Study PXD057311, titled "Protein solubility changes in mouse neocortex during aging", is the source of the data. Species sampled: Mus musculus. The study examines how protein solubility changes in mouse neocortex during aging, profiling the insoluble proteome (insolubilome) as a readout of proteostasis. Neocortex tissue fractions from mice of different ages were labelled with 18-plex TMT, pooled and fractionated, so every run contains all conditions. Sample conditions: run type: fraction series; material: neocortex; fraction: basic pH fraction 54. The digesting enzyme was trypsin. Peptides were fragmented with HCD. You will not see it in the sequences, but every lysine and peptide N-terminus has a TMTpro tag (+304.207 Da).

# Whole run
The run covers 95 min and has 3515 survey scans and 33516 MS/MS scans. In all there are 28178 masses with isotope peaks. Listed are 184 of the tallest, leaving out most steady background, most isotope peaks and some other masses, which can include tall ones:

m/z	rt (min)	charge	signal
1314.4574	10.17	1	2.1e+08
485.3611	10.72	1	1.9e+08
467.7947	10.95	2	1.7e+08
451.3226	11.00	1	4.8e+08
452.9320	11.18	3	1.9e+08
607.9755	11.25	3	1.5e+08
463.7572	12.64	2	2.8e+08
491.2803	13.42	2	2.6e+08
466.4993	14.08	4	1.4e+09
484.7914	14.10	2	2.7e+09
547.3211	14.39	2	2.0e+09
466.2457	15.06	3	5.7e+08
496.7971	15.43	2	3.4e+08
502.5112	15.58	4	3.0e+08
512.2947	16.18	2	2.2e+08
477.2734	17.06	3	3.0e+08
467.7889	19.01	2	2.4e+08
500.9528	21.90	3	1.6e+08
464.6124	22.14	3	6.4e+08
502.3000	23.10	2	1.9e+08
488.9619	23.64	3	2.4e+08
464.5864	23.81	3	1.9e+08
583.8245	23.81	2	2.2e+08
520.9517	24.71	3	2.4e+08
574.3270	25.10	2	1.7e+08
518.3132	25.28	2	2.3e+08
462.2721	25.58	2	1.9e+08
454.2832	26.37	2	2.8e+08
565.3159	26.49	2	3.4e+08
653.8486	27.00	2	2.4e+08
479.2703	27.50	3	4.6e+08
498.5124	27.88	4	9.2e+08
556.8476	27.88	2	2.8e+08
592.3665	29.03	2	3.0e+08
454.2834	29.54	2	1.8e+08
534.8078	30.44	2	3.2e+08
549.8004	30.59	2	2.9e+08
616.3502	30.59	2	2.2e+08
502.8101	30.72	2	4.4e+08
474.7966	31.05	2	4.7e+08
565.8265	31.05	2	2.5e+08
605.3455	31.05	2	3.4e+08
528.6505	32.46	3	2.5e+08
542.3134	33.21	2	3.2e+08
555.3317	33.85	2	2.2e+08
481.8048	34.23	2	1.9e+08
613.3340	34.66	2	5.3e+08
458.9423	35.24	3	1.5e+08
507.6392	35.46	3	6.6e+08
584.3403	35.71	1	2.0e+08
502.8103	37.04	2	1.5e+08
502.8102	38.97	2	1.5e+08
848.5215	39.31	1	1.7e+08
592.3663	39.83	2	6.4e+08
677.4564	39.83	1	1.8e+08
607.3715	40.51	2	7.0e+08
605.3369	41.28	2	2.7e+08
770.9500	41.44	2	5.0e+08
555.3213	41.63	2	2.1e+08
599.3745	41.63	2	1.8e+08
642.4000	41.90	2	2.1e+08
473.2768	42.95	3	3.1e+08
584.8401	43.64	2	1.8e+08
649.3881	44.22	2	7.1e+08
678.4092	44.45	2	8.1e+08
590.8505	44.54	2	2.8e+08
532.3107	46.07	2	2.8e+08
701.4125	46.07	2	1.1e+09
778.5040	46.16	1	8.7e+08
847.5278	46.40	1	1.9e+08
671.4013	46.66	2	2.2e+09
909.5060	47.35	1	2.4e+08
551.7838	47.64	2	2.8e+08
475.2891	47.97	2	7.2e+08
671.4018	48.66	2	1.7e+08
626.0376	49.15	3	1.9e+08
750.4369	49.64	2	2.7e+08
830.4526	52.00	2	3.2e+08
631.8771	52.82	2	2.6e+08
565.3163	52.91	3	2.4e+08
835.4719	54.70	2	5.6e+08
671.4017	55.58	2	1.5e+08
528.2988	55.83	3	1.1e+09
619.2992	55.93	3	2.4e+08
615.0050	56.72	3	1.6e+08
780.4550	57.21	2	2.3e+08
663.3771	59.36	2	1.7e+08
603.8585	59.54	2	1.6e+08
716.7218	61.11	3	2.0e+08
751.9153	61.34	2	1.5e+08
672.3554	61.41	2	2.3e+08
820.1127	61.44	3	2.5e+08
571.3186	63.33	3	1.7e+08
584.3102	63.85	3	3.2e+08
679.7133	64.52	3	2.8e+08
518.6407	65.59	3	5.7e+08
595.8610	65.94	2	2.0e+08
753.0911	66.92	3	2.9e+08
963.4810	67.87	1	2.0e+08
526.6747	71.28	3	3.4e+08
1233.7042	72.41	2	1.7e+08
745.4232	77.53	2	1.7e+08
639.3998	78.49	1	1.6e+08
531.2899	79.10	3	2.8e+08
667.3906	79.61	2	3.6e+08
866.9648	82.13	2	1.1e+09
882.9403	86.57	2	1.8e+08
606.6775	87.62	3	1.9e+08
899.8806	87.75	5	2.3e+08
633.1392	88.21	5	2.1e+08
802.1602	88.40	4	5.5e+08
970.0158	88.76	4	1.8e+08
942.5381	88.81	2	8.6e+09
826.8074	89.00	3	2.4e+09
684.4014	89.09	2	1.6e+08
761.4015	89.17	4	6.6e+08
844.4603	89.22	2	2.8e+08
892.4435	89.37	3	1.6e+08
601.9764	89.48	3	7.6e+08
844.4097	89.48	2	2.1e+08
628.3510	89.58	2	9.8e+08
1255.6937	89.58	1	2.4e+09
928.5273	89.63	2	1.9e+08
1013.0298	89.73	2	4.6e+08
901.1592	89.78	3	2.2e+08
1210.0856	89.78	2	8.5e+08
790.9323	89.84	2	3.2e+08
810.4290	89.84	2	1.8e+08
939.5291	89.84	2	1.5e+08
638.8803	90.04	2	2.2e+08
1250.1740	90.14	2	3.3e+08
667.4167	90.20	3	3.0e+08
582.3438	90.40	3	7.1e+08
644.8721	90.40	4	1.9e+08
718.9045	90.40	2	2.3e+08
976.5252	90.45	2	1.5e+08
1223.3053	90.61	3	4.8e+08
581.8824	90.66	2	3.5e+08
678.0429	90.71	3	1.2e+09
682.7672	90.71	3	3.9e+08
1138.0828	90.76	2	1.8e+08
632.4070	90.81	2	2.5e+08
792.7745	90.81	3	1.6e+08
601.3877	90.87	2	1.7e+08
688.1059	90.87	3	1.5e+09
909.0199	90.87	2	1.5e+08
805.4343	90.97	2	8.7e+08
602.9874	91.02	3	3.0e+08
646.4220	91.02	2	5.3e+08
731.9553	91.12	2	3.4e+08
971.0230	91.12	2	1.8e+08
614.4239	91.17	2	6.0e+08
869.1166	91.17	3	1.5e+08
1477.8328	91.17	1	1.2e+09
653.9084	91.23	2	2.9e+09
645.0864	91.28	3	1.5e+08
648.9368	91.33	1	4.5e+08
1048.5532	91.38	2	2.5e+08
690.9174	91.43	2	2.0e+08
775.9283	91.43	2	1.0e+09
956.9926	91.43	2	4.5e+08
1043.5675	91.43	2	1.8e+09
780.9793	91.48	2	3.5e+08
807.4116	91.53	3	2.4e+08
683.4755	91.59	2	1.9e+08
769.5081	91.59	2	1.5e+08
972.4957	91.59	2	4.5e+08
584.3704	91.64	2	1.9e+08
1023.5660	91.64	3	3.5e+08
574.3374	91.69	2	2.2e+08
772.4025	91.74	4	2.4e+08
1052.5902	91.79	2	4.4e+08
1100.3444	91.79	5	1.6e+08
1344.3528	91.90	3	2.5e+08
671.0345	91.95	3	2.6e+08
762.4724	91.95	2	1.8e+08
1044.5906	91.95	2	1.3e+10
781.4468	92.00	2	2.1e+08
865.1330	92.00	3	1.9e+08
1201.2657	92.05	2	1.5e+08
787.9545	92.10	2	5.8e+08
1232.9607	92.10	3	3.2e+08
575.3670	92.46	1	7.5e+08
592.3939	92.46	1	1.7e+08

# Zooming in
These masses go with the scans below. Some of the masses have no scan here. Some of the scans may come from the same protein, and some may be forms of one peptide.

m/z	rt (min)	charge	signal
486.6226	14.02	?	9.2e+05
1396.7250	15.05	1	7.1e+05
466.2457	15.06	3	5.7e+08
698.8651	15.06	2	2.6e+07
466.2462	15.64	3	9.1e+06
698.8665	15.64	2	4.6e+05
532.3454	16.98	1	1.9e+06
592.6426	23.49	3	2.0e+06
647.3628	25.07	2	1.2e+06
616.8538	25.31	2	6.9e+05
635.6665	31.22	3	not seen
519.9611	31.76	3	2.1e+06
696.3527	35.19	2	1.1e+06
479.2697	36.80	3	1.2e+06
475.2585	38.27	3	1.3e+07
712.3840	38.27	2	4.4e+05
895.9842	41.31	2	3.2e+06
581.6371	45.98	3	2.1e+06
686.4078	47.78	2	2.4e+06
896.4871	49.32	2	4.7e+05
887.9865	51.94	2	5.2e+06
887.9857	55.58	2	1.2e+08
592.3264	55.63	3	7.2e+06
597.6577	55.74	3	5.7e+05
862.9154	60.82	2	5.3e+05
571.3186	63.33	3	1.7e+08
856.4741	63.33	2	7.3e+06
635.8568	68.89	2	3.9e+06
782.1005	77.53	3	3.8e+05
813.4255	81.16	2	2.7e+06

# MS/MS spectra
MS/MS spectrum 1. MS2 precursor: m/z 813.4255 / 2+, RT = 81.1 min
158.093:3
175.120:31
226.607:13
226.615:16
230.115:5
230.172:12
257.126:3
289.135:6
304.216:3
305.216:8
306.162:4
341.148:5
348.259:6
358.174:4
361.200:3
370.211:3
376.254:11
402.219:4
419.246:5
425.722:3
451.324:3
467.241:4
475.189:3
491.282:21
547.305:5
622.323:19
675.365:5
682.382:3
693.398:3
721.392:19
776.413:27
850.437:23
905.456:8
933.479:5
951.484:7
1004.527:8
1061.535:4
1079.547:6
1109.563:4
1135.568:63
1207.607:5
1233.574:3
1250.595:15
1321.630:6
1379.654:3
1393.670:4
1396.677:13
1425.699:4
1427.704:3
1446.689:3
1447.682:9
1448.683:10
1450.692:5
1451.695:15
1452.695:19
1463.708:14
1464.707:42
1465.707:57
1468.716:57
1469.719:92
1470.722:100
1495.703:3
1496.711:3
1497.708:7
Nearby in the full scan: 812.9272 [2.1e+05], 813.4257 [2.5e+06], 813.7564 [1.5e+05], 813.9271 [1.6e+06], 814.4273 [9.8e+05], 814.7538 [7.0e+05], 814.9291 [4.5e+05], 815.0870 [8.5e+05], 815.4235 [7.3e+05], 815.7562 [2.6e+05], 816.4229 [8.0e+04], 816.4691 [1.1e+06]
Fragment matches: 158.09 is y_1-NH3 | 175.12 is y_1 | 289.14 is y_2-NH3 | 305.22 is intact tag | 306.16 is y_2 | 348.26 is a_1 | 358.17 is internal TQQ | 370.21 is internal QQL | 376.25 is b_1 | 402.22 is y_3-NH3 | 419.25 is y_3 | 475.19 is internal DMVE | 491.28 is b_2 | 547.31 is y_4 | 622.32 is b_3 | 675.37 is y_5 | 693.40 is a_4 | 721.39 is b_4 | 776.41 is y_6 | 850.44 is b_5 | 905.46 is y_7 | 933.48 is b_6-H2O | 951.48 is b_6 | 1004.53 is y_8 | 1061.54 is b_7-H2O | 1079.55 is b_7 | 1135.57 is y_9 | 1207.61 is b_8 | 1233.57 is y_10-NH3 | 1250.60 is y_10
Putative peptide: ADMVETQQLMR
Confidence: 99%
Source protein: EH domain-containing protein 2 (Ehd2, Q8BH64)

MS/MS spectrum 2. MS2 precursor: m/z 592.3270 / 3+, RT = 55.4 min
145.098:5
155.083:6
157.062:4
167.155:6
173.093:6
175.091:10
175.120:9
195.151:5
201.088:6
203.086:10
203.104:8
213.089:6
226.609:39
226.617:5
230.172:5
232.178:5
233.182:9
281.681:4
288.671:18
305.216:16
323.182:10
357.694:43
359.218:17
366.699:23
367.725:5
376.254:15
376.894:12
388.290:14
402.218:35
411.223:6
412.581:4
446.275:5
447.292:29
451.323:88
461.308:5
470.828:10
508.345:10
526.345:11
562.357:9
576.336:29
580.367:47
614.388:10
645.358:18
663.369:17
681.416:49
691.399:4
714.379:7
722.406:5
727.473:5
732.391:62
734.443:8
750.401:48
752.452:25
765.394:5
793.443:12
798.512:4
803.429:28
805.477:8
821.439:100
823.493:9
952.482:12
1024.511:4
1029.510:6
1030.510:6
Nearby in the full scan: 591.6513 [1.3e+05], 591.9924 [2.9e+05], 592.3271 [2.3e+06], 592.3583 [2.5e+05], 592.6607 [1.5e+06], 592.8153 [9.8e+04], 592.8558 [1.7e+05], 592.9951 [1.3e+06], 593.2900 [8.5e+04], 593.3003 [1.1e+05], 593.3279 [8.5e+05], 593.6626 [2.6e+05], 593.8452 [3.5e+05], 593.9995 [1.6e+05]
Fragment matches: 145.10 is internal AT-CO | 155.08 is internal AT-H2O | 173.09 is internal AT | 175.09 is internal AM-CO | 201.09 is internal AE | 203.09 is internal AM | 281.68 is y_2-H2O++ | 305.22 is intact tag | 367.73 is y_4-H2O++ | 376.25 is b_1 | 447.29 is b_2 | 451.32 is y_1 | 562.36 is y_2-H2O | 576.34 is b_3 | 580.37 is y_2 | 645.36 is b_4-H2O | 663.37 is b_4 | 681.42 is y_3 | 722.41 is a_5 | 732.39 is b_5-H2O | 734.44 is y_4-H2O | 750.40 is b_5 | 752.45 is y_4 | 793.44 is a_6 | 803.43 is b_6-H2O | 805.48 is y_5-H2O | 821.44 is b_6 | 823.49 is y_5 | 952.48 is b_7
Putative peptide: AAESSAMAATEK
Confidence: 99%
Source protein: NADH dehydrogenase [ubiquinone] 1 alpha subcomplex subunit 7 (Ndufa7, Q9Z1P6)

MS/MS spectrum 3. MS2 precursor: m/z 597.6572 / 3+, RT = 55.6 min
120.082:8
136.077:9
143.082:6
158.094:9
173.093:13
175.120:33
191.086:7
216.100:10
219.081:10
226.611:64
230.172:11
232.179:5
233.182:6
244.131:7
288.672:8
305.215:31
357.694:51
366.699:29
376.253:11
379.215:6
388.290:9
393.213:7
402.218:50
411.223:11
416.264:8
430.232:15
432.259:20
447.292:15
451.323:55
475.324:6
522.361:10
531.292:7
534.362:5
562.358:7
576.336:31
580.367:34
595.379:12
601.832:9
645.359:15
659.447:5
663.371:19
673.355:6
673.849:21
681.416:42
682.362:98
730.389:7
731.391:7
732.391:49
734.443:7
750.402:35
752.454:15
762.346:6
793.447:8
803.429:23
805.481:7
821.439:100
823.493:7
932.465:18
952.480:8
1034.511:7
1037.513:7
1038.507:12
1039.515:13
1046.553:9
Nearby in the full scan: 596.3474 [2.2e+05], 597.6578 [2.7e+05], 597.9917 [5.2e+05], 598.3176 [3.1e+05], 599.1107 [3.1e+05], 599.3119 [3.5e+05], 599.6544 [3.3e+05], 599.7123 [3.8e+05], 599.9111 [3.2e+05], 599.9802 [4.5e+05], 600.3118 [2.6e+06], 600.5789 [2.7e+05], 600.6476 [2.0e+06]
Relative to scan 2, this peptide measures about 15.99 Da heavier. Shared peaks include that scan's b_4, b_5, b_6, y_1, y_2, y_3, y_4 and y_5.
Fragment matches: 143.08 is internal AA | 173.09 is internal AT | 191.09 is internal AM[Oxidation]-CO | 219.08 is internal AM[Oxidation] | 244.13 is internal AAT | 305.22 is intact tag | 376.25 is b_1 | 447.29 is b_2 | 451.32 is y_1 | 562.36 is y_2-H2O | 576.34 is b_3 | 580.37 is y_2 | 645.36 is b_4-H2O | 663.37 is b_4 | 681.42 is y_3 | 732.39 is b_5-H2O | 734.44 is y_4-H2O | 750.40 is b_5 | 752.45 is y_4 | 793.45 is a_6 | 803.43 is b_6-H2O | 805.48 is y_5-H2O | 821.44 is b_6 | 823.49 is y_5 | 1039.52 is b_8 | 1046.55 is b_9-CH4SO
Putative peptide: AAESSAM[Oxidation]AATEK
Confidence: 99%
Source protein: NADH dehydrogenase [ubiquinone] 1 alpha subcomplex subunit 7 (Ndufa7, Q9Z1P6)

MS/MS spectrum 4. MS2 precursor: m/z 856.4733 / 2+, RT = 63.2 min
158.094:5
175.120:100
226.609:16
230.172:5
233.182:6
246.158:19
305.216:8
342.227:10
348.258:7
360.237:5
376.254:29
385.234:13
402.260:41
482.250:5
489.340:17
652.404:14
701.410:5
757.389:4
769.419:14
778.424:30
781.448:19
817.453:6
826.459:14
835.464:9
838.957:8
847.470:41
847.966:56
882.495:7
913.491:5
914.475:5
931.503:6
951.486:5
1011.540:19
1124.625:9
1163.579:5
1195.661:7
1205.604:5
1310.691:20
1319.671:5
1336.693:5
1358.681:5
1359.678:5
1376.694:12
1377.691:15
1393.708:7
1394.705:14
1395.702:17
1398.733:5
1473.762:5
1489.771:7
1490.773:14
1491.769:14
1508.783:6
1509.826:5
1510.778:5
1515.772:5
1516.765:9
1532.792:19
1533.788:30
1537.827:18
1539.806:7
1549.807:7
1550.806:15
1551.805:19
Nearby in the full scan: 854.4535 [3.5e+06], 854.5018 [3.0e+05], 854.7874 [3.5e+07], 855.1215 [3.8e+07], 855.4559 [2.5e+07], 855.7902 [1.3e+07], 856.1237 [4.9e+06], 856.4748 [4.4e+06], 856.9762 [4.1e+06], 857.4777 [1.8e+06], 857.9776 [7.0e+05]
Fragment matches: 158.09 is y_1-NH3 | 175.12 is y_1 | 305.22 is intact tag | 348.26 is a_1 | 376.25 is b_1 | 385.23 is y_3-NH3 | 402.26 is y_3 | 489.34 is b_2 | 652.40 is b_3 | 701.41 is y_6 | 769.42 is b_11++ | 781.45 is b_4 | 847.47 is p-H2O++ | 847.97 is p-NH3++ | 882.50 is b_5 | 913.49 is y_8-H2O | 914.48 is y_8-NH3 | 931.50 is y_8 | 1011.54 is b_6 | 1124.63 is b_7 | 1195.66 is b_8 | 1205.60 is y_10-H2O | 1310.69 is b_9 | 1319.67 is y_11-NH3 | 1336.69 is y_11 | 1509.83 is a_11 | 1537.83 is b_11
Putative peptide: ALYETELADARR
Confidence: 99%
Source protein: Lamin-B1 (Lmnb1, P14733)

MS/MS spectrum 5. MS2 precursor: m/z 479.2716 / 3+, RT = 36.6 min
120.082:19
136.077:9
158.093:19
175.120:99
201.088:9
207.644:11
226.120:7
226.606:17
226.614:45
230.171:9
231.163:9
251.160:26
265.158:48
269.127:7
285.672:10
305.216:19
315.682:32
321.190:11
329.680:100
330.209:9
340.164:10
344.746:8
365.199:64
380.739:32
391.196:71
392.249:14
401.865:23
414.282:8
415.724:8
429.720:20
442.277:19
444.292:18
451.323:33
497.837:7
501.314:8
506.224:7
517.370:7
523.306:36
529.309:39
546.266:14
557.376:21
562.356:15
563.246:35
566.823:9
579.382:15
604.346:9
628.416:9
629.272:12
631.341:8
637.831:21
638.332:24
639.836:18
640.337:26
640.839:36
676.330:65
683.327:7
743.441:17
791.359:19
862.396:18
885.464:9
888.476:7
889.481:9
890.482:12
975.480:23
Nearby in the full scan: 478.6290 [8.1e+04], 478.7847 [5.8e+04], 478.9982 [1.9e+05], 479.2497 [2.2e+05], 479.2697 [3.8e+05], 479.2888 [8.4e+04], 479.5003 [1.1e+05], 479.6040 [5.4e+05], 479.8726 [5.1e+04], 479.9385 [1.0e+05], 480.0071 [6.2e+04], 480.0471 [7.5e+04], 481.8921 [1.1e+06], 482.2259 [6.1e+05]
Fragment matches: 158.09 is y_1-NH3 | 175.12 is y_1 | 231.16 is b_1++ | 305.22 is intact tag | 380.74 is b_4++ | 391.20 is y_3 | 506.22 is y_4 | 523.31 is b_7++ | 557.38 is b_2-NH3 | 563.25 is y_5 | 566.82 is b_8++ | 628.42 is b_3-NH3 | 631.34 is b_9++ | 676.33 is y_6 | 743.44 is b_4-NH3 | 791.36 is y_7 | 862.40 is y_8 | 975.48 is y_9
Putative peptide: RLADLGDSER
Confidence: 99%
Source protein: G-patch domain and KOW motifs-containing protein (Gpkow, Q56A08)

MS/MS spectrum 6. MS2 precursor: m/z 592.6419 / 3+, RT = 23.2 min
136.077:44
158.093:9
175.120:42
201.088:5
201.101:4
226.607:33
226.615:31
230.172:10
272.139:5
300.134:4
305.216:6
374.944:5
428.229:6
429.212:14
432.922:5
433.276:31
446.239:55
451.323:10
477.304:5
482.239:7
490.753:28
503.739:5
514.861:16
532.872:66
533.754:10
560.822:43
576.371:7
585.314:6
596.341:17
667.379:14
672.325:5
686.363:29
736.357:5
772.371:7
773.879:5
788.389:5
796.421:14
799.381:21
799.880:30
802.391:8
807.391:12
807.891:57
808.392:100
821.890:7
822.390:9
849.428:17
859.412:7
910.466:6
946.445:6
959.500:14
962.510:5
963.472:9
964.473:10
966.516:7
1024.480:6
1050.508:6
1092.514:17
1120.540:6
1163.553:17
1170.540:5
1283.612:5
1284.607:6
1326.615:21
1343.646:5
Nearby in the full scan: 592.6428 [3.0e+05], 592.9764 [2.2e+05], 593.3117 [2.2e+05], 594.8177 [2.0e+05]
Fragment matches: 136.08 is immonium Y | 158.09 is y_1-NH3 | 175.12 is y_1 | 201.09 is internal AE | 305.22 is intact tag | 428.23 is y_4-H2O | 429.21 is y_4-NH3 | 433.28 is b_1 | 446.24 is y_4 | 482.24 is y_8-NH3++ | 490.75 is y_8++ | 585.31 is y_5-NH3 | 596.34 is b_2 | 667.38 is b_3 | 672.33 is y_11++ | 686.36 is y_6-NH3 | 796.42 is b_4 | 849.43 is y_7-NH3 | 910.47 is b_5 | 963.47 is y_8-NH3 | 964.47 is y_8-NH3 M+1 | 1092.51 is y_9-NH3 | 1163.55 is y_10-NH3 | 1326.62 is y_11-NH3 | 1343.65 is y_11
Putative peptide: QYAENYTRPSSR
Confidence: 99%
Source protein: Leucine-rich repeat flightless-interacting protein 2 (Lrrfip2, Q91WK0)

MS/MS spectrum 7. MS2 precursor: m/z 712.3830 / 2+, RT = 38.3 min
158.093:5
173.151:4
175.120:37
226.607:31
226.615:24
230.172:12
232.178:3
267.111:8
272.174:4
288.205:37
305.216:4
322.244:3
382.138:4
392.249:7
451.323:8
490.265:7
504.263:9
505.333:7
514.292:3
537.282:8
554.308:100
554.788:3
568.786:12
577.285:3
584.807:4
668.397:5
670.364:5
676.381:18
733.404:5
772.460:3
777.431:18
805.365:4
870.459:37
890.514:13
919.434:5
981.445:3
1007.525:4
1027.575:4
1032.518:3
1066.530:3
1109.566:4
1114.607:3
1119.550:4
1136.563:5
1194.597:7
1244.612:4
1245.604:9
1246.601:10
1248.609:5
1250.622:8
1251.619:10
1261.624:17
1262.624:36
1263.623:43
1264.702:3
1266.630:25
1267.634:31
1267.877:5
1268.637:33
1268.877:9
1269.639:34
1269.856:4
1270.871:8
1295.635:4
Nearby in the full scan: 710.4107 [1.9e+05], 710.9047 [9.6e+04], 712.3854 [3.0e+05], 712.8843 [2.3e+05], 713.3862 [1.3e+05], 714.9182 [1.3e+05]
Fragment matches: 158.09 is y_1-NH3 | 175.12 is y_1 | 288.21 is y_2 | 305.22 is intact tag | 382.14 is internal DHE | 392.25 is b_1 | 504.26 is b_6++ | 505.33 is b_2 | 537.28 is y_4-NH3 | 554.31 is y_4 | 568.79 is b_7++ | 668.40 is b_3 | 870.46 is b_5 | 919.43 is y_7 | 1007.53 is b_6 | 1032.52 is y_8 | 1136.56 is b_7
Putative peptide: SLYSDHELR
Confidence: 99%
Source protein: Large ribosomal subunit protein mL46 (Mrpl46, Q9EQI8)

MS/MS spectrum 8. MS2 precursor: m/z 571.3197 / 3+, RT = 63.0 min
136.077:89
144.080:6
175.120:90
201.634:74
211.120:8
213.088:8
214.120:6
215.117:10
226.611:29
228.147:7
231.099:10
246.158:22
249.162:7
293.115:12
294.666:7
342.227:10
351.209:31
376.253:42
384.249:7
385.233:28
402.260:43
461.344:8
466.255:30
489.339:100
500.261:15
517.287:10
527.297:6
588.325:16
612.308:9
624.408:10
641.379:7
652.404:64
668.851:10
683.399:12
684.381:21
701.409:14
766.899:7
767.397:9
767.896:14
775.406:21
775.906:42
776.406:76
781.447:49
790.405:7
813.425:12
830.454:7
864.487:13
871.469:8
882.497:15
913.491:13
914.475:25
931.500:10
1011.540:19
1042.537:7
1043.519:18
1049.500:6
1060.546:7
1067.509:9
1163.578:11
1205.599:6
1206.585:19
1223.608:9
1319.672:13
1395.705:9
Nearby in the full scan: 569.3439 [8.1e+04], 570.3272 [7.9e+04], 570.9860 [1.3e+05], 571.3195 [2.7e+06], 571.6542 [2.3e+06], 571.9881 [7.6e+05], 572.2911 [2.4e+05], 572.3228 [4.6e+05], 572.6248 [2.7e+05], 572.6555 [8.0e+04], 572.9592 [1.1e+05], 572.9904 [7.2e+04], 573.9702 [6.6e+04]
Same neutral mass as scan 4, at another charge and at about the same time. Shared peaks include that scan's b_3, b_4, b_5, b_6, y_1, y_3, y_6 and y_8.
Fragment matches: 136.08 is immonium Y | 175.12 is y_1 | 201.63 is y_3++ | 213.09 is internal ET-H2O | 228.15 is internal AR | 231.10 is internal ET | 293.12 is internal YE | 294.67 is y_5++ | 351.21 is y_6++ | 376.25 is b_1 | 384.25 is y_3-H2O | 385.23 is y_3-NH3 | 402.26 is y_3 | 461.34 is a_2 | 466.26 is y_8++ | 489.34 is b_2 | 500.26 is y_4-NH3 | 517.29 is y_4 | 588.33 is y_5 | 612.31 is y_10++ | 624.41 is a_3 | 652.40 is b_3 | 668.85 is y_11++ | 683.40 is y_6-H2O | 684.38 is y_6-NH3 | 701.41 is y_6 | 781.45 is b_4 | 813.43 is y_7-NH3 | 830.45 is y_7 | 864.49 is b_5-H2O | 882.50 is b_5 | 913.49 is y_8-H2O | 914.48 is y_8-NH3 | 931.50 is y_8 | 1011.54 is b_6 | 1042.54 is y_9-H2O | 1043.52 is y_9-NH3 | 1060.55 is y_9 | 1205.60 is y_10-H2O | 1206.59 is y_10-NH3 | 1223.61 is y_10 | 1319.67 is y_11-NH3
Putative peptide: ALYETELADARR
Confidence: 99%
Source protein: Lamin-B1 (Lmnb1, P14733)

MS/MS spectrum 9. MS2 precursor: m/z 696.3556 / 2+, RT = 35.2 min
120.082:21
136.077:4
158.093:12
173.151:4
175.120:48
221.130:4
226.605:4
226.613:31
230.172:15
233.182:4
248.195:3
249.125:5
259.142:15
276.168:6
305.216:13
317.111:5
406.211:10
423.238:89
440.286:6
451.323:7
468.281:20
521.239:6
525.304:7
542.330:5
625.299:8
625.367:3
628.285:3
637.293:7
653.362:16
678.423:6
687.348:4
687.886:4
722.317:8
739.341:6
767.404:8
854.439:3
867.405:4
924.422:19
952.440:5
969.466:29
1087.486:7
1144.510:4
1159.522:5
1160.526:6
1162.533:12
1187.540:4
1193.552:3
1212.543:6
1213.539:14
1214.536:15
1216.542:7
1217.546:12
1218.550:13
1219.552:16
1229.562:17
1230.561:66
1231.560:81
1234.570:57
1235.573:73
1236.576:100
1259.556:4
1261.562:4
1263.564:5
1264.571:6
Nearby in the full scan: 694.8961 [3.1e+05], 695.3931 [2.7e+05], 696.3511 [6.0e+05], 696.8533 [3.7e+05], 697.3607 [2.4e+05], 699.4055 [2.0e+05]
Fragment matches: 120.08 is immonium F | 136.08 is immonium Y | 158.09 is y_1-NH3 | 175.12 is y_1 | 259.14 is y_2-NH3 | 276.17 is y_2 | 305.22 is intact tag | 317.11 is internal NSD | 406.21 is y_3-NH3 | 423.24 is y_3 | 440.29 is a_1 | 468.28 is b_1 | 521.24 is y_4-NH3 | 525.30 is b_2 | 625.30 is y_5 | 625.37 is a_3 | 653.36 is b_3 | 687.35 is p-H2O++ | 722.32 is y_6-NH3 | 739.34 is y_6 | 767.40 is b_4 | 854.44 is b_5 | 867.41 is y_7 | 924.42 is y_8 | 952.44 is b_6-NH3 | 969.47 is b_6
Putative peptide: YGQNSDFTR
Confidence: 99%
Source protein: Signal recognition particle subunit SRP72 (Srp72, F8VQC1)

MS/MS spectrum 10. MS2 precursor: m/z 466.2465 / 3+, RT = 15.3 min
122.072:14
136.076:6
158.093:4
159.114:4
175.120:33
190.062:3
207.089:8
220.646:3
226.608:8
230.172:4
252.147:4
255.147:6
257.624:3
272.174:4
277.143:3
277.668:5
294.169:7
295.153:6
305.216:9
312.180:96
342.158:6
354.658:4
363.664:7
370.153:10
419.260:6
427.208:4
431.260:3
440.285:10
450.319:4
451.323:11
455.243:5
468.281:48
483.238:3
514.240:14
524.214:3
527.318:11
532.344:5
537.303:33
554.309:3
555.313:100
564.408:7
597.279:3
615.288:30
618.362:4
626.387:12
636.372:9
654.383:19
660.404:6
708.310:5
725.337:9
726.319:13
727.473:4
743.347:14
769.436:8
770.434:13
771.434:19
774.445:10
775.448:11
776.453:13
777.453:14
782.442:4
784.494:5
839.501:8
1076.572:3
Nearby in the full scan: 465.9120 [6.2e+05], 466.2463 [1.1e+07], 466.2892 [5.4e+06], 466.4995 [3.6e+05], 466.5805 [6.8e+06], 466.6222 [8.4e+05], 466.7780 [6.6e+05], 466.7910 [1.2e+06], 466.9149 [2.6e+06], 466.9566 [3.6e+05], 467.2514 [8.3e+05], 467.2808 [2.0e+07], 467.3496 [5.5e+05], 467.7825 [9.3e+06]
Fragment matches: 136.08 is immonium Y | 158.09 is y_1-NH3 | 175.12 is y_1 | 257.62 is y_4++ | 294.17 is y_2-H2O | 295.15 is y_2-NH3 | 305.22 is intact tag | 312.18 is y_2 | 363.66 is y_6-NH3++ | 427.21 is y_3 | 440.29 is a_1 | 468.28 is b_1 | 514.24 is y_4 | 527.32 is a_2 | 537.30 is b_2-H2O | 555.31 is b_2 | 597.28 is y_5-H2O | 615.29 is y_5 | 626.39 is a_3 | 636.37 is b_3-H2O | 654.38 is b_3 | 725.34 is y_6-H2O | 726.32 is y_6-NH3 | 743.35 is y_6 | 782.44 is b_4
Putative peptide: YSVQTSDHR
Confidence: 99%
Source protein: Fascin (Fscn1, Q61553)

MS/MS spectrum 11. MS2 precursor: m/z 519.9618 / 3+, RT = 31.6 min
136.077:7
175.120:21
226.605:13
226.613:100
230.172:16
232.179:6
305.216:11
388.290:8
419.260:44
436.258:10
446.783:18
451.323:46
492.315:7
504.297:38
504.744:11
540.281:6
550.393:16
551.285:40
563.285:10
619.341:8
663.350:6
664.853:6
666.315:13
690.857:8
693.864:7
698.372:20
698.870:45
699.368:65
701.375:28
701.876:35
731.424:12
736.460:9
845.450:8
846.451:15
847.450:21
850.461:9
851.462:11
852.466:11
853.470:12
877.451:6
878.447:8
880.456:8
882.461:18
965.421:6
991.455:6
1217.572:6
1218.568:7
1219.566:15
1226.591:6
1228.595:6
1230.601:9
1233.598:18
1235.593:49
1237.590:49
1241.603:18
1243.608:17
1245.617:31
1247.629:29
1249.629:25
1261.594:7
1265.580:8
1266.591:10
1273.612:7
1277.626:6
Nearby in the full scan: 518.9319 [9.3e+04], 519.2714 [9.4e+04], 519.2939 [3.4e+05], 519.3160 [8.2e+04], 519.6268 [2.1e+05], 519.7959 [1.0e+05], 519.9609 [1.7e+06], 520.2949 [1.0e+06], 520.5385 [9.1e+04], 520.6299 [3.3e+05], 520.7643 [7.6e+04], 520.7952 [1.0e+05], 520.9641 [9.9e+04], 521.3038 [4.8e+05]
Fragment matches: 305.22 is intact tag | 436.26 is b_1 | 446.78 is y_5++ | 451.32 is y_1 | 504.30 is y_6++ | 504.74 is b_6++ | 550.39 is y_2 | 551.29 is b_2 | 666.32 is b_3 | 736.46 is y_4 | 991.46 is b_6-NH3
Putative peptide: MDDRGEVK
Confidence: 99%
Source protein: Regulator of MON1-CCZ1 complex (Rmc1, Q8VC42)

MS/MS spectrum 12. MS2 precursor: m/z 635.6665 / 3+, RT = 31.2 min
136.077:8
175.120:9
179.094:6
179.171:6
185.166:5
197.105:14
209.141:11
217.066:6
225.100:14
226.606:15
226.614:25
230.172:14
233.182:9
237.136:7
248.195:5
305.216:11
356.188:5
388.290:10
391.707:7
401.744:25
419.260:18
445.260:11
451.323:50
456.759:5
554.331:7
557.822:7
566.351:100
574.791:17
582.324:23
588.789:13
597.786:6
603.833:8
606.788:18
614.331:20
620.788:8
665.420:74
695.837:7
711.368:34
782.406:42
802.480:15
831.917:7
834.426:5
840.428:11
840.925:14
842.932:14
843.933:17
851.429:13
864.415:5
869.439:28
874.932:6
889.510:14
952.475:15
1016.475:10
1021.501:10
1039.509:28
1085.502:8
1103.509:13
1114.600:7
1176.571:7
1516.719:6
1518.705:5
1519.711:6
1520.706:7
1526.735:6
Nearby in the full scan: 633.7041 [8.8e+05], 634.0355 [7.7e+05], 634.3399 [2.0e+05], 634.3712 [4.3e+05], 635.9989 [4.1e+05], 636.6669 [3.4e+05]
Fragment matches: 136.08 is immonium Y | 197.11 is internal SH-CO | 209.14 is internal HV-CO | 225.10 is internal SH | 237.14 is internal HV | 305.22 is intact tag | 401.74 is y_4++ | 419.26 is b_1 | 445.26 is y_5++ | 451.32 is y_1 | 554.33 is a_2 | 566.35 is y_2 | 582.32 is b_2 | 614.33 is p-CH4SO+++ | 620.79 is b_8++ | 665.42 is y_3 | 711.37 is b_3 | 782.41 is b_4 | 802.48 is y_4 | 851.43 is b_5-H2O | 869.44 is b_5 | 889.51 is y_5 | 952.48 is b_6-CH4SO | 1016.48 is b_6 | 1039.51 is b_7-CH4SO | 1085.50 is b_7-H2O | 1103.51 is b_7 | 1176.57 is b_8-CH4SO
Putative peptide: NYEASM[Oxidation]SHVDK
Confidence: 99%
Source protein: Inositol polyphosphate-5-phosphatase A (Inpp5a, Q7TNC9)

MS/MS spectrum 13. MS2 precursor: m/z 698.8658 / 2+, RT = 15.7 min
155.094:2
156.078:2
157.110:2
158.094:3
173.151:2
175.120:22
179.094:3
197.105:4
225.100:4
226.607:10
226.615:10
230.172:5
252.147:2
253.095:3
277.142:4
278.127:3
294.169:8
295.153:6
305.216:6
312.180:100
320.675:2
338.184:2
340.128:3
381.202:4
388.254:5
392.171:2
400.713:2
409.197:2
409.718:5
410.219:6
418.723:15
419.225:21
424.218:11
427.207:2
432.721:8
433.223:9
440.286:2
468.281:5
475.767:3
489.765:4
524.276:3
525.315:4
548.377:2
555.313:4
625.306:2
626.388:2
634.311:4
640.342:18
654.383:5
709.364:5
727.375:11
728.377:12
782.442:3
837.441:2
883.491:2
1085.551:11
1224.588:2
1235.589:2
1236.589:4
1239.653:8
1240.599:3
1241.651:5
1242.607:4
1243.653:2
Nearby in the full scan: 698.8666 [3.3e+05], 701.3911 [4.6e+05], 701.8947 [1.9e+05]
Same neutral mass as scan 10, in a different charge state and at about the same time. Recurring here: that scan's b_1, b_2, b_3, b_4, y_1, y_2 and y_3.
Fragment matches: 157.11 is y_1-H2O | 158.09 is y_1-NH3 | 175.12 is y_1 | 294.17 is y_2-H2O | 295.15 is y_2-NH3 | 305.22 is intact tag | 312.18 is y_2 | 340.13 is internal SDH | 409.20 is y_3-H2O | 427.21 is y_3 | 440.29 is a_1 | 468.28 is b_1 | 555.31 is b_2 | 626.39 is a_3 | 654.38 is b_3 | 782.44 is b_4 | 883.49 is b_5 | 1085.55 is b_7
Putative peptide: YSVQTSDHR
Confidence: 99%
Source protein: Fascin (Fscn1, Q61553)

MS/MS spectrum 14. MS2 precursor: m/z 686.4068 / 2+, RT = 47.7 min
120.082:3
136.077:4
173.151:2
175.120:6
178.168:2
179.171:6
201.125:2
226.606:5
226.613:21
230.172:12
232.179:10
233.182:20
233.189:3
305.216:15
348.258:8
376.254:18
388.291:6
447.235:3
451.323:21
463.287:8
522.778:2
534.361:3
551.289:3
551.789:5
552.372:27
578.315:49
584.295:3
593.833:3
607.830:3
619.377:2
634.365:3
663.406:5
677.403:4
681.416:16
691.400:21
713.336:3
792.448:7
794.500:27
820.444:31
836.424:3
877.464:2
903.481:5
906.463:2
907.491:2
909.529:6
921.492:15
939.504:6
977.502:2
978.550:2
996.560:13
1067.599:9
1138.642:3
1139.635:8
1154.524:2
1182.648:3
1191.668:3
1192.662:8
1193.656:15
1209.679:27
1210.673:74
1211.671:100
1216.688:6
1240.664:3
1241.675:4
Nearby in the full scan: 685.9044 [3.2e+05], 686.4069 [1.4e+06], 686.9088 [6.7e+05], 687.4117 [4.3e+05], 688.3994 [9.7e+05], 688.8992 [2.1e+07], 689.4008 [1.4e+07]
Fragment matches: 305.22 is intact tag | 348.26 is a_1 | 376.25 is b_1 | 451.32 is y_1 | 463.29 is b_2 | 534.36 is y_2-H2O | 552.37 is y_2 | 578.32 is b_3 | 663.41 is y_3-H2O | 677.40 is p-H2O++ | 681.42 is y_3 | 691.40 is b_4 | 792.45 is a_5 | 794.50 is y_4 | 820.44 is b_5 | 903.48 is b_6-H2O | 909.53 is y_5 | 921.49 is b_6 | 978.55 is y_6-H2O | 996.56 is y_6
Putative peptide: ASDLETK
Confidence: 99%
Source protein: Coilin (Coil, Q5SU73)

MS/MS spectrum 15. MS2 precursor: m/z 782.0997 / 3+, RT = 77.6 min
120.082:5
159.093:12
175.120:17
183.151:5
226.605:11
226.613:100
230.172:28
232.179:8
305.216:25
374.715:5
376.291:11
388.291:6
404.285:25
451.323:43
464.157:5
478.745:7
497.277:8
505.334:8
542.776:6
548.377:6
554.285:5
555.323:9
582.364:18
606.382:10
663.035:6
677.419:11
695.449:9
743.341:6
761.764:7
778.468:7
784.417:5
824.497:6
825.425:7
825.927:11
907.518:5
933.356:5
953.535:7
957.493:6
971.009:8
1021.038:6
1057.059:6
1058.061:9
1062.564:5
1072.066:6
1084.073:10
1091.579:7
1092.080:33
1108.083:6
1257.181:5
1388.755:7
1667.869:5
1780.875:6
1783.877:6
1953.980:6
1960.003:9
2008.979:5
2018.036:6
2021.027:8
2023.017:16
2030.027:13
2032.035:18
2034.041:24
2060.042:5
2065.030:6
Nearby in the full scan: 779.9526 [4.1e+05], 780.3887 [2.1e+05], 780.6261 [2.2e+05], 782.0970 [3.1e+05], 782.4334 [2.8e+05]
Fragment matches: 305.22 is intact tag | 376.29 is a_1 | 404.29 is b_1 | 451.32 is y_1 | 505.33 is b_2 | 555.32 is y_6++ | 582.36 is y_2 | 606.38 is b_3 | 677.42 is b_4 | 695.45 is y_3 | 778.47 is b_5 | 824.50 is y_4 | 825.43 is b_12++ | 825.93 is y_11-NH3++ | 907.52 is b_6 | 953.54 is y_5 | 971.01 is y_14++ | 1667.87 is y_11
Putative peptide: VTTATEQAEREEIMK
Confidence: 99%
Source protein: Protein numb homolog (Numb, Q9QZS3)

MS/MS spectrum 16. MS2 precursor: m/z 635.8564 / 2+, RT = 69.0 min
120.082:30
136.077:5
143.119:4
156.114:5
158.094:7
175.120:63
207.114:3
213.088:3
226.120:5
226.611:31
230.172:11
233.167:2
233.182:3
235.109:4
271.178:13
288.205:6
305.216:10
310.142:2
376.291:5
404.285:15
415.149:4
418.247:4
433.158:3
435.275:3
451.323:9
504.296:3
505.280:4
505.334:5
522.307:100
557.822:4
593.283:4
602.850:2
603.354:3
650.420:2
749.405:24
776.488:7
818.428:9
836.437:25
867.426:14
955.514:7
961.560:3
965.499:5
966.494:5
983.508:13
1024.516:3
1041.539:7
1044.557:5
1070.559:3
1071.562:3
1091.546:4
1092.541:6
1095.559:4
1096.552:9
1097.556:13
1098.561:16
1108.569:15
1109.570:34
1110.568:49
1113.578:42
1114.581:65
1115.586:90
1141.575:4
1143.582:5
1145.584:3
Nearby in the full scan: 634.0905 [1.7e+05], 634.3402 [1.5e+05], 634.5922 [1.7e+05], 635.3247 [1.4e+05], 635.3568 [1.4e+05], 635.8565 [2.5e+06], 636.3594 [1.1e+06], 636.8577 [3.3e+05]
Fragment matches: 120.08 is immonium F | 158.09 is y_1-NH3 | 175.12 is y_1 | 271.18 is y_2-NH3 | 288.21 is y_2 | 305.22 is intact tag | 376.29 is a_1 | 404.29 is b_1 | 418.25 is y_3-NH3 | 433.16 is internal TEDS | 435.28 is y_3 | 504.30 is y_4-H2O | 505.28 is y_4-NH3 | 505.33 is b_2 | 522.31 is y_4 | 749.41 is b_4 | 818.43 is b_5-H2O | 836.44 is b_5 | 867.43 is y_7 | 955.51 is a_6 | 965.50 is b_6-H2O | 966.49 is b_6-H2O M+1 | 983.51 is b_6
Putative peptide: VTEDSFIR
Confidence: 99%
Source protein: 2',5'-phosphodiesterase 12 (Pde12, Q3TIU4)

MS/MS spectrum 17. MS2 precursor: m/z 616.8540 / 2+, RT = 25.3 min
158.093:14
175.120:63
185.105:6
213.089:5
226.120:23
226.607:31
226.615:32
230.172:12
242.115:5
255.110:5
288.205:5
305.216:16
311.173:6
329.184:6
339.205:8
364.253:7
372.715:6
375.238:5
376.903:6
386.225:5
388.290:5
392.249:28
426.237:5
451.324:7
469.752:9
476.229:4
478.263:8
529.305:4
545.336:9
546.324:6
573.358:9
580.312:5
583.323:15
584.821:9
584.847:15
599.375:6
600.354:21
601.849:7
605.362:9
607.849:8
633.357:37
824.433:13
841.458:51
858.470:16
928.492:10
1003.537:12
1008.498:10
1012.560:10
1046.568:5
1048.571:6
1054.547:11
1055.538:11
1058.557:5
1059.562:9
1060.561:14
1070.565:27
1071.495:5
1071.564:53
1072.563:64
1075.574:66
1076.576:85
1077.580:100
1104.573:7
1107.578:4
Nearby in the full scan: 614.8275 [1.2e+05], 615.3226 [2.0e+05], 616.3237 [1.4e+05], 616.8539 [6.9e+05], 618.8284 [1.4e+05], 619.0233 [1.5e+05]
Fragment matches: 158.09 is y_1-NH3 | 175.12 is y_1 | 242.12 is internal PGS | 305.22 is intact tag | 311.17 is internal QLS-H2O | 329.18 is internal QLS | 339.21 is internal PQL | 364.25 is a_1 | 375.24 is y_3 | 392.25 is b_1 | 426.24 is internal SPQL | 546.32 is b_3 | 580.31 is internal PGSPQL | 583.32 is y_5-NH3 | 600.35 is y_5 | 605.36 is a_4 | 607.85 is p-H2O++ | 633.36 is b_4 | 824.43 is y_8-NH3 | 841.46 is y_8 | 858.47 is b_6
Putative peptide: SPGSPQLSR
Confidence: 95%
Source protein: Synapsin-3 (Syn3, Q8JZP2)

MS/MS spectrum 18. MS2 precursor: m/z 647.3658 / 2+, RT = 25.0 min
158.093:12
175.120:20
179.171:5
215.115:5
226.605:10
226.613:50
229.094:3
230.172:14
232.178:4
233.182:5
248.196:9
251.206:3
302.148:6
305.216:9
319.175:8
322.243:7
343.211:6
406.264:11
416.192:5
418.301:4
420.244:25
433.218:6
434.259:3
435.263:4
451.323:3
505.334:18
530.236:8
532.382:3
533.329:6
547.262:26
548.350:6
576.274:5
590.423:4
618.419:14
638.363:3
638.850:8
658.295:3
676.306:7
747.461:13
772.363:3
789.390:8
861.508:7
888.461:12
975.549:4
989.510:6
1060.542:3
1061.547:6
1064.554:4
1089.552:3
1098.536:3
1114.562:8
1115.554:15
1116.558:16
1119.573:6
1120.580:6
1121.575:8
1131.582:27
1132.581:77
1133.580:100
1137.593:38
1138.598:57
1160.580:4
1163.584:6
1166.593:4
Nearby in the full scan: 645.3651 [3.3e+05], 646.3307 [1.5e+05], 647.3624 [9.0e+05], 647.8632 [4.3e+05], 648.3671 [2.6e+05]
Fragment matches: 158.09 is y_1-NH3 | 175.12 is y_1 | 215.12 is y_2-NH3 | 302.15 is y_3-NH3 | 305.22 is intact tag | 319.18 is y_3 | 406.26 is b_1 | 416.19 is y_4-NH3 | 433.22 is y_4 | 505.33 is b_2 | 530.24 is y_5-NH3 | 547.26 is y_5 | 590.42 is a_3 | 618.42 is b_3 | 638.36 is p-H2O++ | 638.85 is p-NH3++ | 658.30 is y_6-H2O | 676.31 is y_6 | 747.46 is b_4 | 772.36 is y_7-NH3 | 789.39 is y_7 | 861.51 is b_5 | 888.46 is y_8 | 975.55 is b_6
Putative peptide: TVLENNSGR
Confidence: 99%
Source protein: Chromodomain-helicase-DNA-binding protein 2 (Chd2, E9PZM4)

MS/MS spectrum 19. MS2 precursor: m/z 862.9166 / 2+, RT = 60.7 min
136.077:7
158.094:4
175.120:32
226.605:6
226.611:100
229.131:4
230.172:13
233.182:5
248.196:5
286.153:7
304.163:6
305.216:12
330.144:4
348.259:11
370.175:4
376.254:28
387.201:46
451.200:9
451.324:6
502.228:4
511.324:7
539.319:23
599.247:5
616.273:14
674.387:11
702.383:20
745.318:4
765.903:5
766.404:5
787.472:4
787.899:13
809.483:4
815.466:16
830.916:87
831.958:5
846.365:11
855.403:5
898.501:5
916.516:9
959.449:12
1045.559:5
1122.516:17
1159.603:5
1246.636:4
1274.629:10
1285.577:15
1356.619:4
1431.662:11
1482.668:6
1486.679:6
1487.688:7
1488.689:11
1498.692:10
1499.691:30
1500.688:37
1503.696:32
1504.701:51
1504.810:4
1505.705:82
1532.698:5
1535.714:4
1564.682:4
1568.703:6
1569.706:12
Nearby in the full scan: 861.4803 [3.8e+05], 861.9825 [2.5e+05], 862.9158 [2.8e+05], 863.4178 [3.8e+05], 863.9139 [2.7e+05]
Fragment matches: 136.08 is immonium Y | 158.09 is y_1-NH3 | 175.12 is y_1 | 286.15 is y_2-H2O | 304.16 is y_2 | 305.22 is intact tag | 348.26 is a_1 | 376.25 is b_1 | 387.20 is y_3-CH4SO | 451.20 is y_3 | 502.23 is y_4-CH4SO | 511.32 is a_2 | 539.32 is b_2 | 616.27 is y_5-CH4SO | 674.39 is a_3 | 702.38 is b_3 | 745.32 is y_6-CH4SO | 787.47 is a_4 | 815.47 is b_4 | 830.92 is p-CH4SO++ | 846.37 is y_7-CH4SO | 898.50 is b_5-H2O | 916.52 is b_5 | 959.45 is y_8-CH4SO | 1045.56 is b_6 | 1122.52 is y_9-CH4SO | 1159.60 is b_7 | 1246.64 is a_8 | 1274.63 is b_8 | 1285.58 is y_10-CH4SO | 1532.70 is b_10-H2O
Putative peptide: AYYLTENDM[Oxidation]ER
Confidence: 99%
Source protein: Syndetin (Vps50, Q8CI71)

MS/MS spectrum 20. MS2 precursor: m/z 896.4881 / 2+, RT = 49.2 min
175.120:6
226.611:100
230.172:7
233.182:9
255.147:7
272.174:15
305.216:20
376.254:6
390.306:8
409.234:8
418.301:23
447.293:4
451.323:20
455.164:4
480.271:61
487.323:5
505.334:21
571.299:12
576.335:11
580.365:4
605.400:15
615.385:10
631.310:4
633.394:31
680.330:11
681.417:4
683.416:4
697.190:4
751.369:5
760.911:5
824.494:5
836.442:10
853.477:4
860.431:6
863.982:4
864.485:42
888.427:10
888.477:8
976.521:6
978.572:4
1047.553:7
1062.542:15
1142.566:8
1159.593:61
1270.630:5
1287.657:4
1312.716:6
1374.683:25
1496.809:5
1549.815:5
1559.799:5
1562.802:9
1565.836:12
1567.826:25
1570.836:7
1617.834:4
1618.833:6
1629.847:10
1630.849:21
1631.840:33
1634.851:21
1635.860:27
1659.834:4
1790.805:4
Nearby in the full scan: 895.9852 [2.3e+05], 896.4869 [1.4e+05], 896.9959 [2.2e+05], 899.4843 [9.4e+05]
Fragment matches: 175.12 is y_1 | 255.15 is y_2-NH3 | 272.17 is y_2 | 305.22 is intact tag | 390.31 is a_1 | 409.23 is y_3 | 418.30 is b_1 | 480.27 is y_4 | 487.32 is b_2-H2O | 505.33 is b_2 | 571.30 is y_10-H2O++ | 605.40 is a_3 | 615.39 is b_3-H2O | 633.39 is b_3 | 680.33 is internal PPEQLD | 760.91 is b_11++ | 836.44 is y_7 | 1062.54 is y_9 | 1142.57 is y_10-NH3 | 1159.59 is y_10 | 1270.63 is y_11-NH3 | 1287.66 is y_11 | 1312.72 is b_9 | 1374.68 is y_12
Putative peptide: LSQPPEQLDAHPR
Confidence: 90%
Source protein: Partitioning defective 3 homolog (Pard3, Q99NH2)

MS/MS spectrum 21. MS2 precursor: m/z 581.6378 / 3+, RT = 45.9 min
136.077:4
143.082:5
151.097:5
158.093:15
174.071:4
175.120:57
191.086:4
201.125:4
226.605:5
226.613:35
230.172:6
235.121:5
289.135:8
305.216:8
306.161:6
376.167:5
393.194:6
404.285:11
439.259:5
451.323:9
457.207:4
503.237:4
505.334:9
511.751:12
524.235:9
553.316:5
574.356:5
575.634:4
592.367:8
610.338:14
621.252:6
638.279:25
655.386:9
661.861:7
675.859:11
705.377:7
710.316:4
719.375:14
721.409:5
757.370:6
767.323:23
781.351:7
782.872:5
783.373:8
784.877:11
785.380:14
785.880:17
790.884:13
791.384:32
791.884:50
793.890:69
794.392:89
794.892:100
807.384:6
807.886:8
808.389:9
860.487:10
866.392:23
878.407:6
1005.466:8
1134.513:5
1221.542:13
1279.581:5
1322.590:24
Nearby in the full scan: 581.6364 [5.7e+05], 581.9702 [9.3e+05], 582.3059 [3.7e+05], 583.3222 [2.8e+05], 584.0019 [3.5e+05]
Fragment matches: 158.09 is y_1-NH3 | 175.12 is y_1 | 289.14 is y_2-NH3 | 305.22 is intact tag | 306.16 is y_2 | 376.17 is y_3-NH3 | 393.19 is y_3 | 404.29 is b_1 | 439.26 is b_5++ | 503.24 is y_8-NH3++ | 505.33 is b_2 | 511.75 is y_8++ | 524.24 is y_4 | 553.32 is b_7++ | 574.36 is b_3-H2O | 575.63 is p-H2O+++ | 592.37 is b_3 | 610.34 is b_8++ | 621.25 is y_5-NH3 | 638.28 is y_5 | 675.86 is b_9++ | 719.38 is b_10++ | 721.41 is b_4 | 767.32 is y_6 | 860.49 is b_5-NH3 | 866.39 is y_7 | 1005.47 is y_8-NH3 | 1134.51 is y_9-NH3 | 1221.54 is y_10-NH3 | 1322.59 is y_11-NH3
Putative peptide: VTSERVENMSMR
Confidence: 99%
Source protein: Transient receptor potential cation channel subfamily M member 3 (Trpm3, J9SQF3) (or a close relative)

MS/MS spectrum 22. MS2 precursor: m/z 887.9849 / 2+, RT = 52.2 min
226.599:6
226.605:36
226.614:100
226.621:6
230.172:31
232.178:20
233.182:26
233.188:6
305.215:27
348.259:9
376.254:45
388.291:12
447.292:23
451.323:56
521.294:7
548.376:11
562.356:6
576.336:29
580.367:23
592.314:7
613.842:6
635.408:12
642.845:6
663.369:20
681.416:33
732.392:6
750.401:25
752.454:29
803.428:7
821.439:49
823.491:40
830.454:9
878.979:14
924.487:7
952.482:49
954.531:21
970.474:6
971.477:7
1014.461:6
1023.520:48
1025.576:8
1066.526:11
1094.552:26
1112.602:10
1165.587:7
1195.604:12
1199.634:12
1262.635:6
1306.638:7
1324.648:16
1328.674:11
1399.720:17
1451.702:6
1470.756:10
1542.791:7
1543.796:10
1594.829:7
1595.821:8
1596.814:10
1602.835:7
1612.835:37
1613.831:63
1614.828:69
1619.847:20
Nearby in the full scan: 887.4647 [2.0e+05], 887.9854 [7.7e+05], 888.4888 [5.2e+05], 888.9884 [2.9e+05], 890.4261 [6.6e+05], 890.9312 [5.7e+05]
Same neutral mass as scan 2, at another charge, but 3 min earlier. Recurring here: scan 2's b_5, b_6, b_7, y_1, y_2, y_3, y_4 and y_5.
Fragment matches: 305.22 is intact tag | 348.26 is a_1 | 376.25 is b_1 | 447.29 is b_2 | 451.32 is y_1 | 562.36 is y_2-H2O | 576.34 is b_3 | 580.37 is y_2 | 663.37 is b_4 | 681.42 is y_3 | 732.39 is b_5-H2O | 750.40 is b_5 | 752.45 is y_4 | 803.43 is b_6-H2O | 821.44 is b_6 | 823.49 is y_5 | 878.98 is p-H2O++ | 924.49 is a_7 | 952.48 is b_7 | 954.53 is y_6 | 1023.52 is b_8 | 1025.58 is y_7 | 1094.55 is b_9 | 1112.60 is y_8 | 1195.60 is b_10 | 1199.63 is y_9 | 1306.64 is b_11-H2O | 1324.65 is b_11 | 1328.67 is y_10 | 1399.72 is y_11
Putative peptide: AAESSAMAATEK
Confidence: 99%
Source protein: NADH dehydrogenase [ubiquinone] 1 alpha subcomplex subunit 7 (Ndufa7, Q9Z1P6)

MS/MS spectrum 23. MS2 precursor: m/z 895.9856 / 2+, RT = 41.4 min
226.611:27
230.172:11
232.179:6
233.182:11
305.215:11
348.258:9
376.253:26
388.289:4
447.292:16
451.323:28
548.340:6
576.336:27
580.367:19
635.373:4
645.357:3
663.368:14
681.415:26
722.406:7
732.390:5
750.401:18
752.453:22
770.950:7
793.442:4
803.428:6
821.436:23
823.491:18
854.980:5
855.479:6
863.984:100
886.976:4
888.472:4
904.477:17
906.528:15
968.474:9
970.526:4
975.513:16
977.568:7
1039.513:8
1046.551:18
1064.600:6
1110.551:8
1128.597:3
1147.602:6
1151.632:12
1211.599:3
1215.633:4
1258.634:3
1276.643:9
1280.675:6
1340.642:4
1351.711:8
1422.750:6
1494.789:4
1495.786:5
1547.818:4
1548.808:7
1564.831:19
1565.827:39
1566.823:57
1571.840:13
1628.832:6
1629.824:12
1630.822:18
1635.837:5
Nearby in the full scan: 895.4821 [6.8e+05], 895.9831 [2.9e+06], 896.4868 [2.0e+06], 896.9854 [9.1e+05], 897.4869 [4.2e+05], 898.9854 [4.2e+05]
Same neutral mass as scan 3, in a different charge state, but 14 min earlier. Shared peaks include that scan's b_5, b_6, b_8, y_1, y_2, y_3, y_4 and y_5.
Fragment matches: 305.22 is intact tag | 348.26 is a_1 | 376.25 is b_1 | 447.29 is b_2 | 451.32 is y_1 | 548.34 is a_3 | 576.34 is b_3 | 580.37 is y_2 | 635.37 is a_4 | 645.36 is b_4-H2O | 663.37 is b_4 | 681.42 is y_3 | 722.41 is a_5 | 732.39 is b_5-H2O | 750.40 is b_5 | 752.45 is y_4 | 793.44 is a_6 | 803.43 is b_6-H2O | 821.44 is b_6 | 823.49 is y_5 | 863.98 is p-CH4SO++ | 886.98 is p-H2O++ | 904.48 is b_7-CH4SO | 906.53 is y_6-CH4SO | 968.47 is b_7 | 970.53 is y_6 | 975.51 is b_8-CH4SO | 977.57 is y_7-CH4SO | 1039.51 is b_8 | 1046.55 is b_9-CH4SO | 1064.60 is y_8-CH4SO | 1110.55 is b_9 | 1128.60 is y_8 | 1147.60 is b_10-CH4SO | 1151.63 is y_9-CH4SO | 1211.60 is b_10 | 1215.63 is y_9 | 1276.64 is b_11-CH4SO | 1280.68 is y_10-CH4SO | 1340.64 is b_11 | 1351.71 is y_11-CH4SO
Putative peptide: AAESSAM[Oxidation]AATEK
Confidence: 99%
Source protein: NADH dehydrogenase [ubiquinone] 1 alpha subcomplex subunit 7 (Ndufa7, Q9Z1P6)

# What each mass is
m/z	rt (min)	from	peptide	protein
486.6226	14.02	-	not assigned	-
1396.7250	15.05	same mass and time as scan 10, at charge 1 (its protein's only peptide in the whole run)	YSVQTSDHR	Fscn1 (rests on one peptide)
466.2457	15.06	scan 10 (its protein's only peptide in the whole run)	YSVQTSDHR	Fscn1 (rests on one peptide)
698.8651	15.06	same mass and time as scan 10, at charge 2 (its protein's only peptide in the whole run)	YSVQTSDHR	Fscn1 (rests on one peptide)
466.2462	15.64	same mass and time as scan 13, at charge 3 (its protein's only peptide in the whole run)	YSVQTSDHR	Fscn1 (rests on one peptide)
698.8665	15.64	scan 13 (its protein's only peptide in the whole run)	YSVQTSDHR	Fscn1 (rests on one peptide)
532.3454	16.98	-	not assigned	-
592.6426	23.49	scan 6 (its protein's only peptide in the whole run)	QYAENYTRPSSR	Lrrfip2 (rests on one peptide)
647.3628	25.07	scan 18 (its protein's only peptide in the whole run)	TVLENNSGR	Chd2 (rests on one peptide)
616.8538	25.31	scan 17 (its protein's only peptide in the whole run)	SPGSPQLSR	Syn3 (rests on one peptide)
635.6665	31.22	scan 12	NYEASM[Oxidation]SHVDK	Inpp5a
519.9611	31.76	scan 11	MDDRGEVK	Rmc1
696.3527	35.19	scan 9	YGQNSDFTR	Srp72
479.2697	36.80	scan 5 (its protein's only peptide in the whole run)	RLADLGDSER	Gpkow (rests on one peptide)
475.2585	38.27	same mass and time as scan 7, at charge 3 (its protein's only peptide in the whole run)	SLYSDHELR	Mrpl46 (rests on one peptide)
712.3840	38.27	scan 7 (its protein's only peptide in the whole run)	SLYSDHELR	Mrpl46 (rests on one peptide)
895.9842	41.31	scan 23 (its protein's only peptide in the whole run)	AAESSAM[Oxidation]AATEK	Ndufa7 (rests on one peptide)
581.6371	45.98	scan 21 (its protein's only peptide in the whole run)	VTSERVENMSMR	Trpm3 (or a close relative) (rests on one peptide)
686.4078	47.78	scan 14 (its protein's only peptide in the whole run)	ASDLETK	Coil (rests on one peptide)
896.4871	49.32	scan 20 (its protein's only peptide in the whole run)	LSQPPEQLDAHPR	Pard3 (rests on one peptide)
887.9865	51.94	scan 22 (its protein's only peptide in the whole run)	AAESSAMAATEK	Ndufa7 (rests on one peptide)
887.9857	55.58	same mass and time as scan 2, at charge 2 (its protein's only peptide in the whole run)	AAESSAMAATEK	Ndufa7 (rests on one peptide)
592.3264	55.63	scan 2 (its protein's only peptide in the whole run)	AAESSAMAATEK	Ndufa7 (rests on one peptide)
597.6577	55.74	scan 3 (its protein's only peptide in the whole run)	AAESSAM[Oxidation]AATEK	Ndufa7 (rests on one peptide)
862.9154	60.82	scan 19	AYYLTENDM[Oxidation]ER	Vps50
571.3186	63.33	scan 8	ALYETELADARR	Lmnb1
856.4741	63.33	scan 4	ALYETELADARR	Lmnb1
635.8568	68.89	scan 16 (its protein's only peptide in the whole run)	VTEDSFIR	Pde12 (rests on one peptide)
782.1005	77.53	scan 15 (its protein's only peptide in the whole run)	VTTATEQAEREEIMK	Numb (rests on one peptide)
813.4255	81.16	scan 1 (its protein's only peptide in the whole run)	ADMVETQQLMR	Ehd2 (rests on one peptide)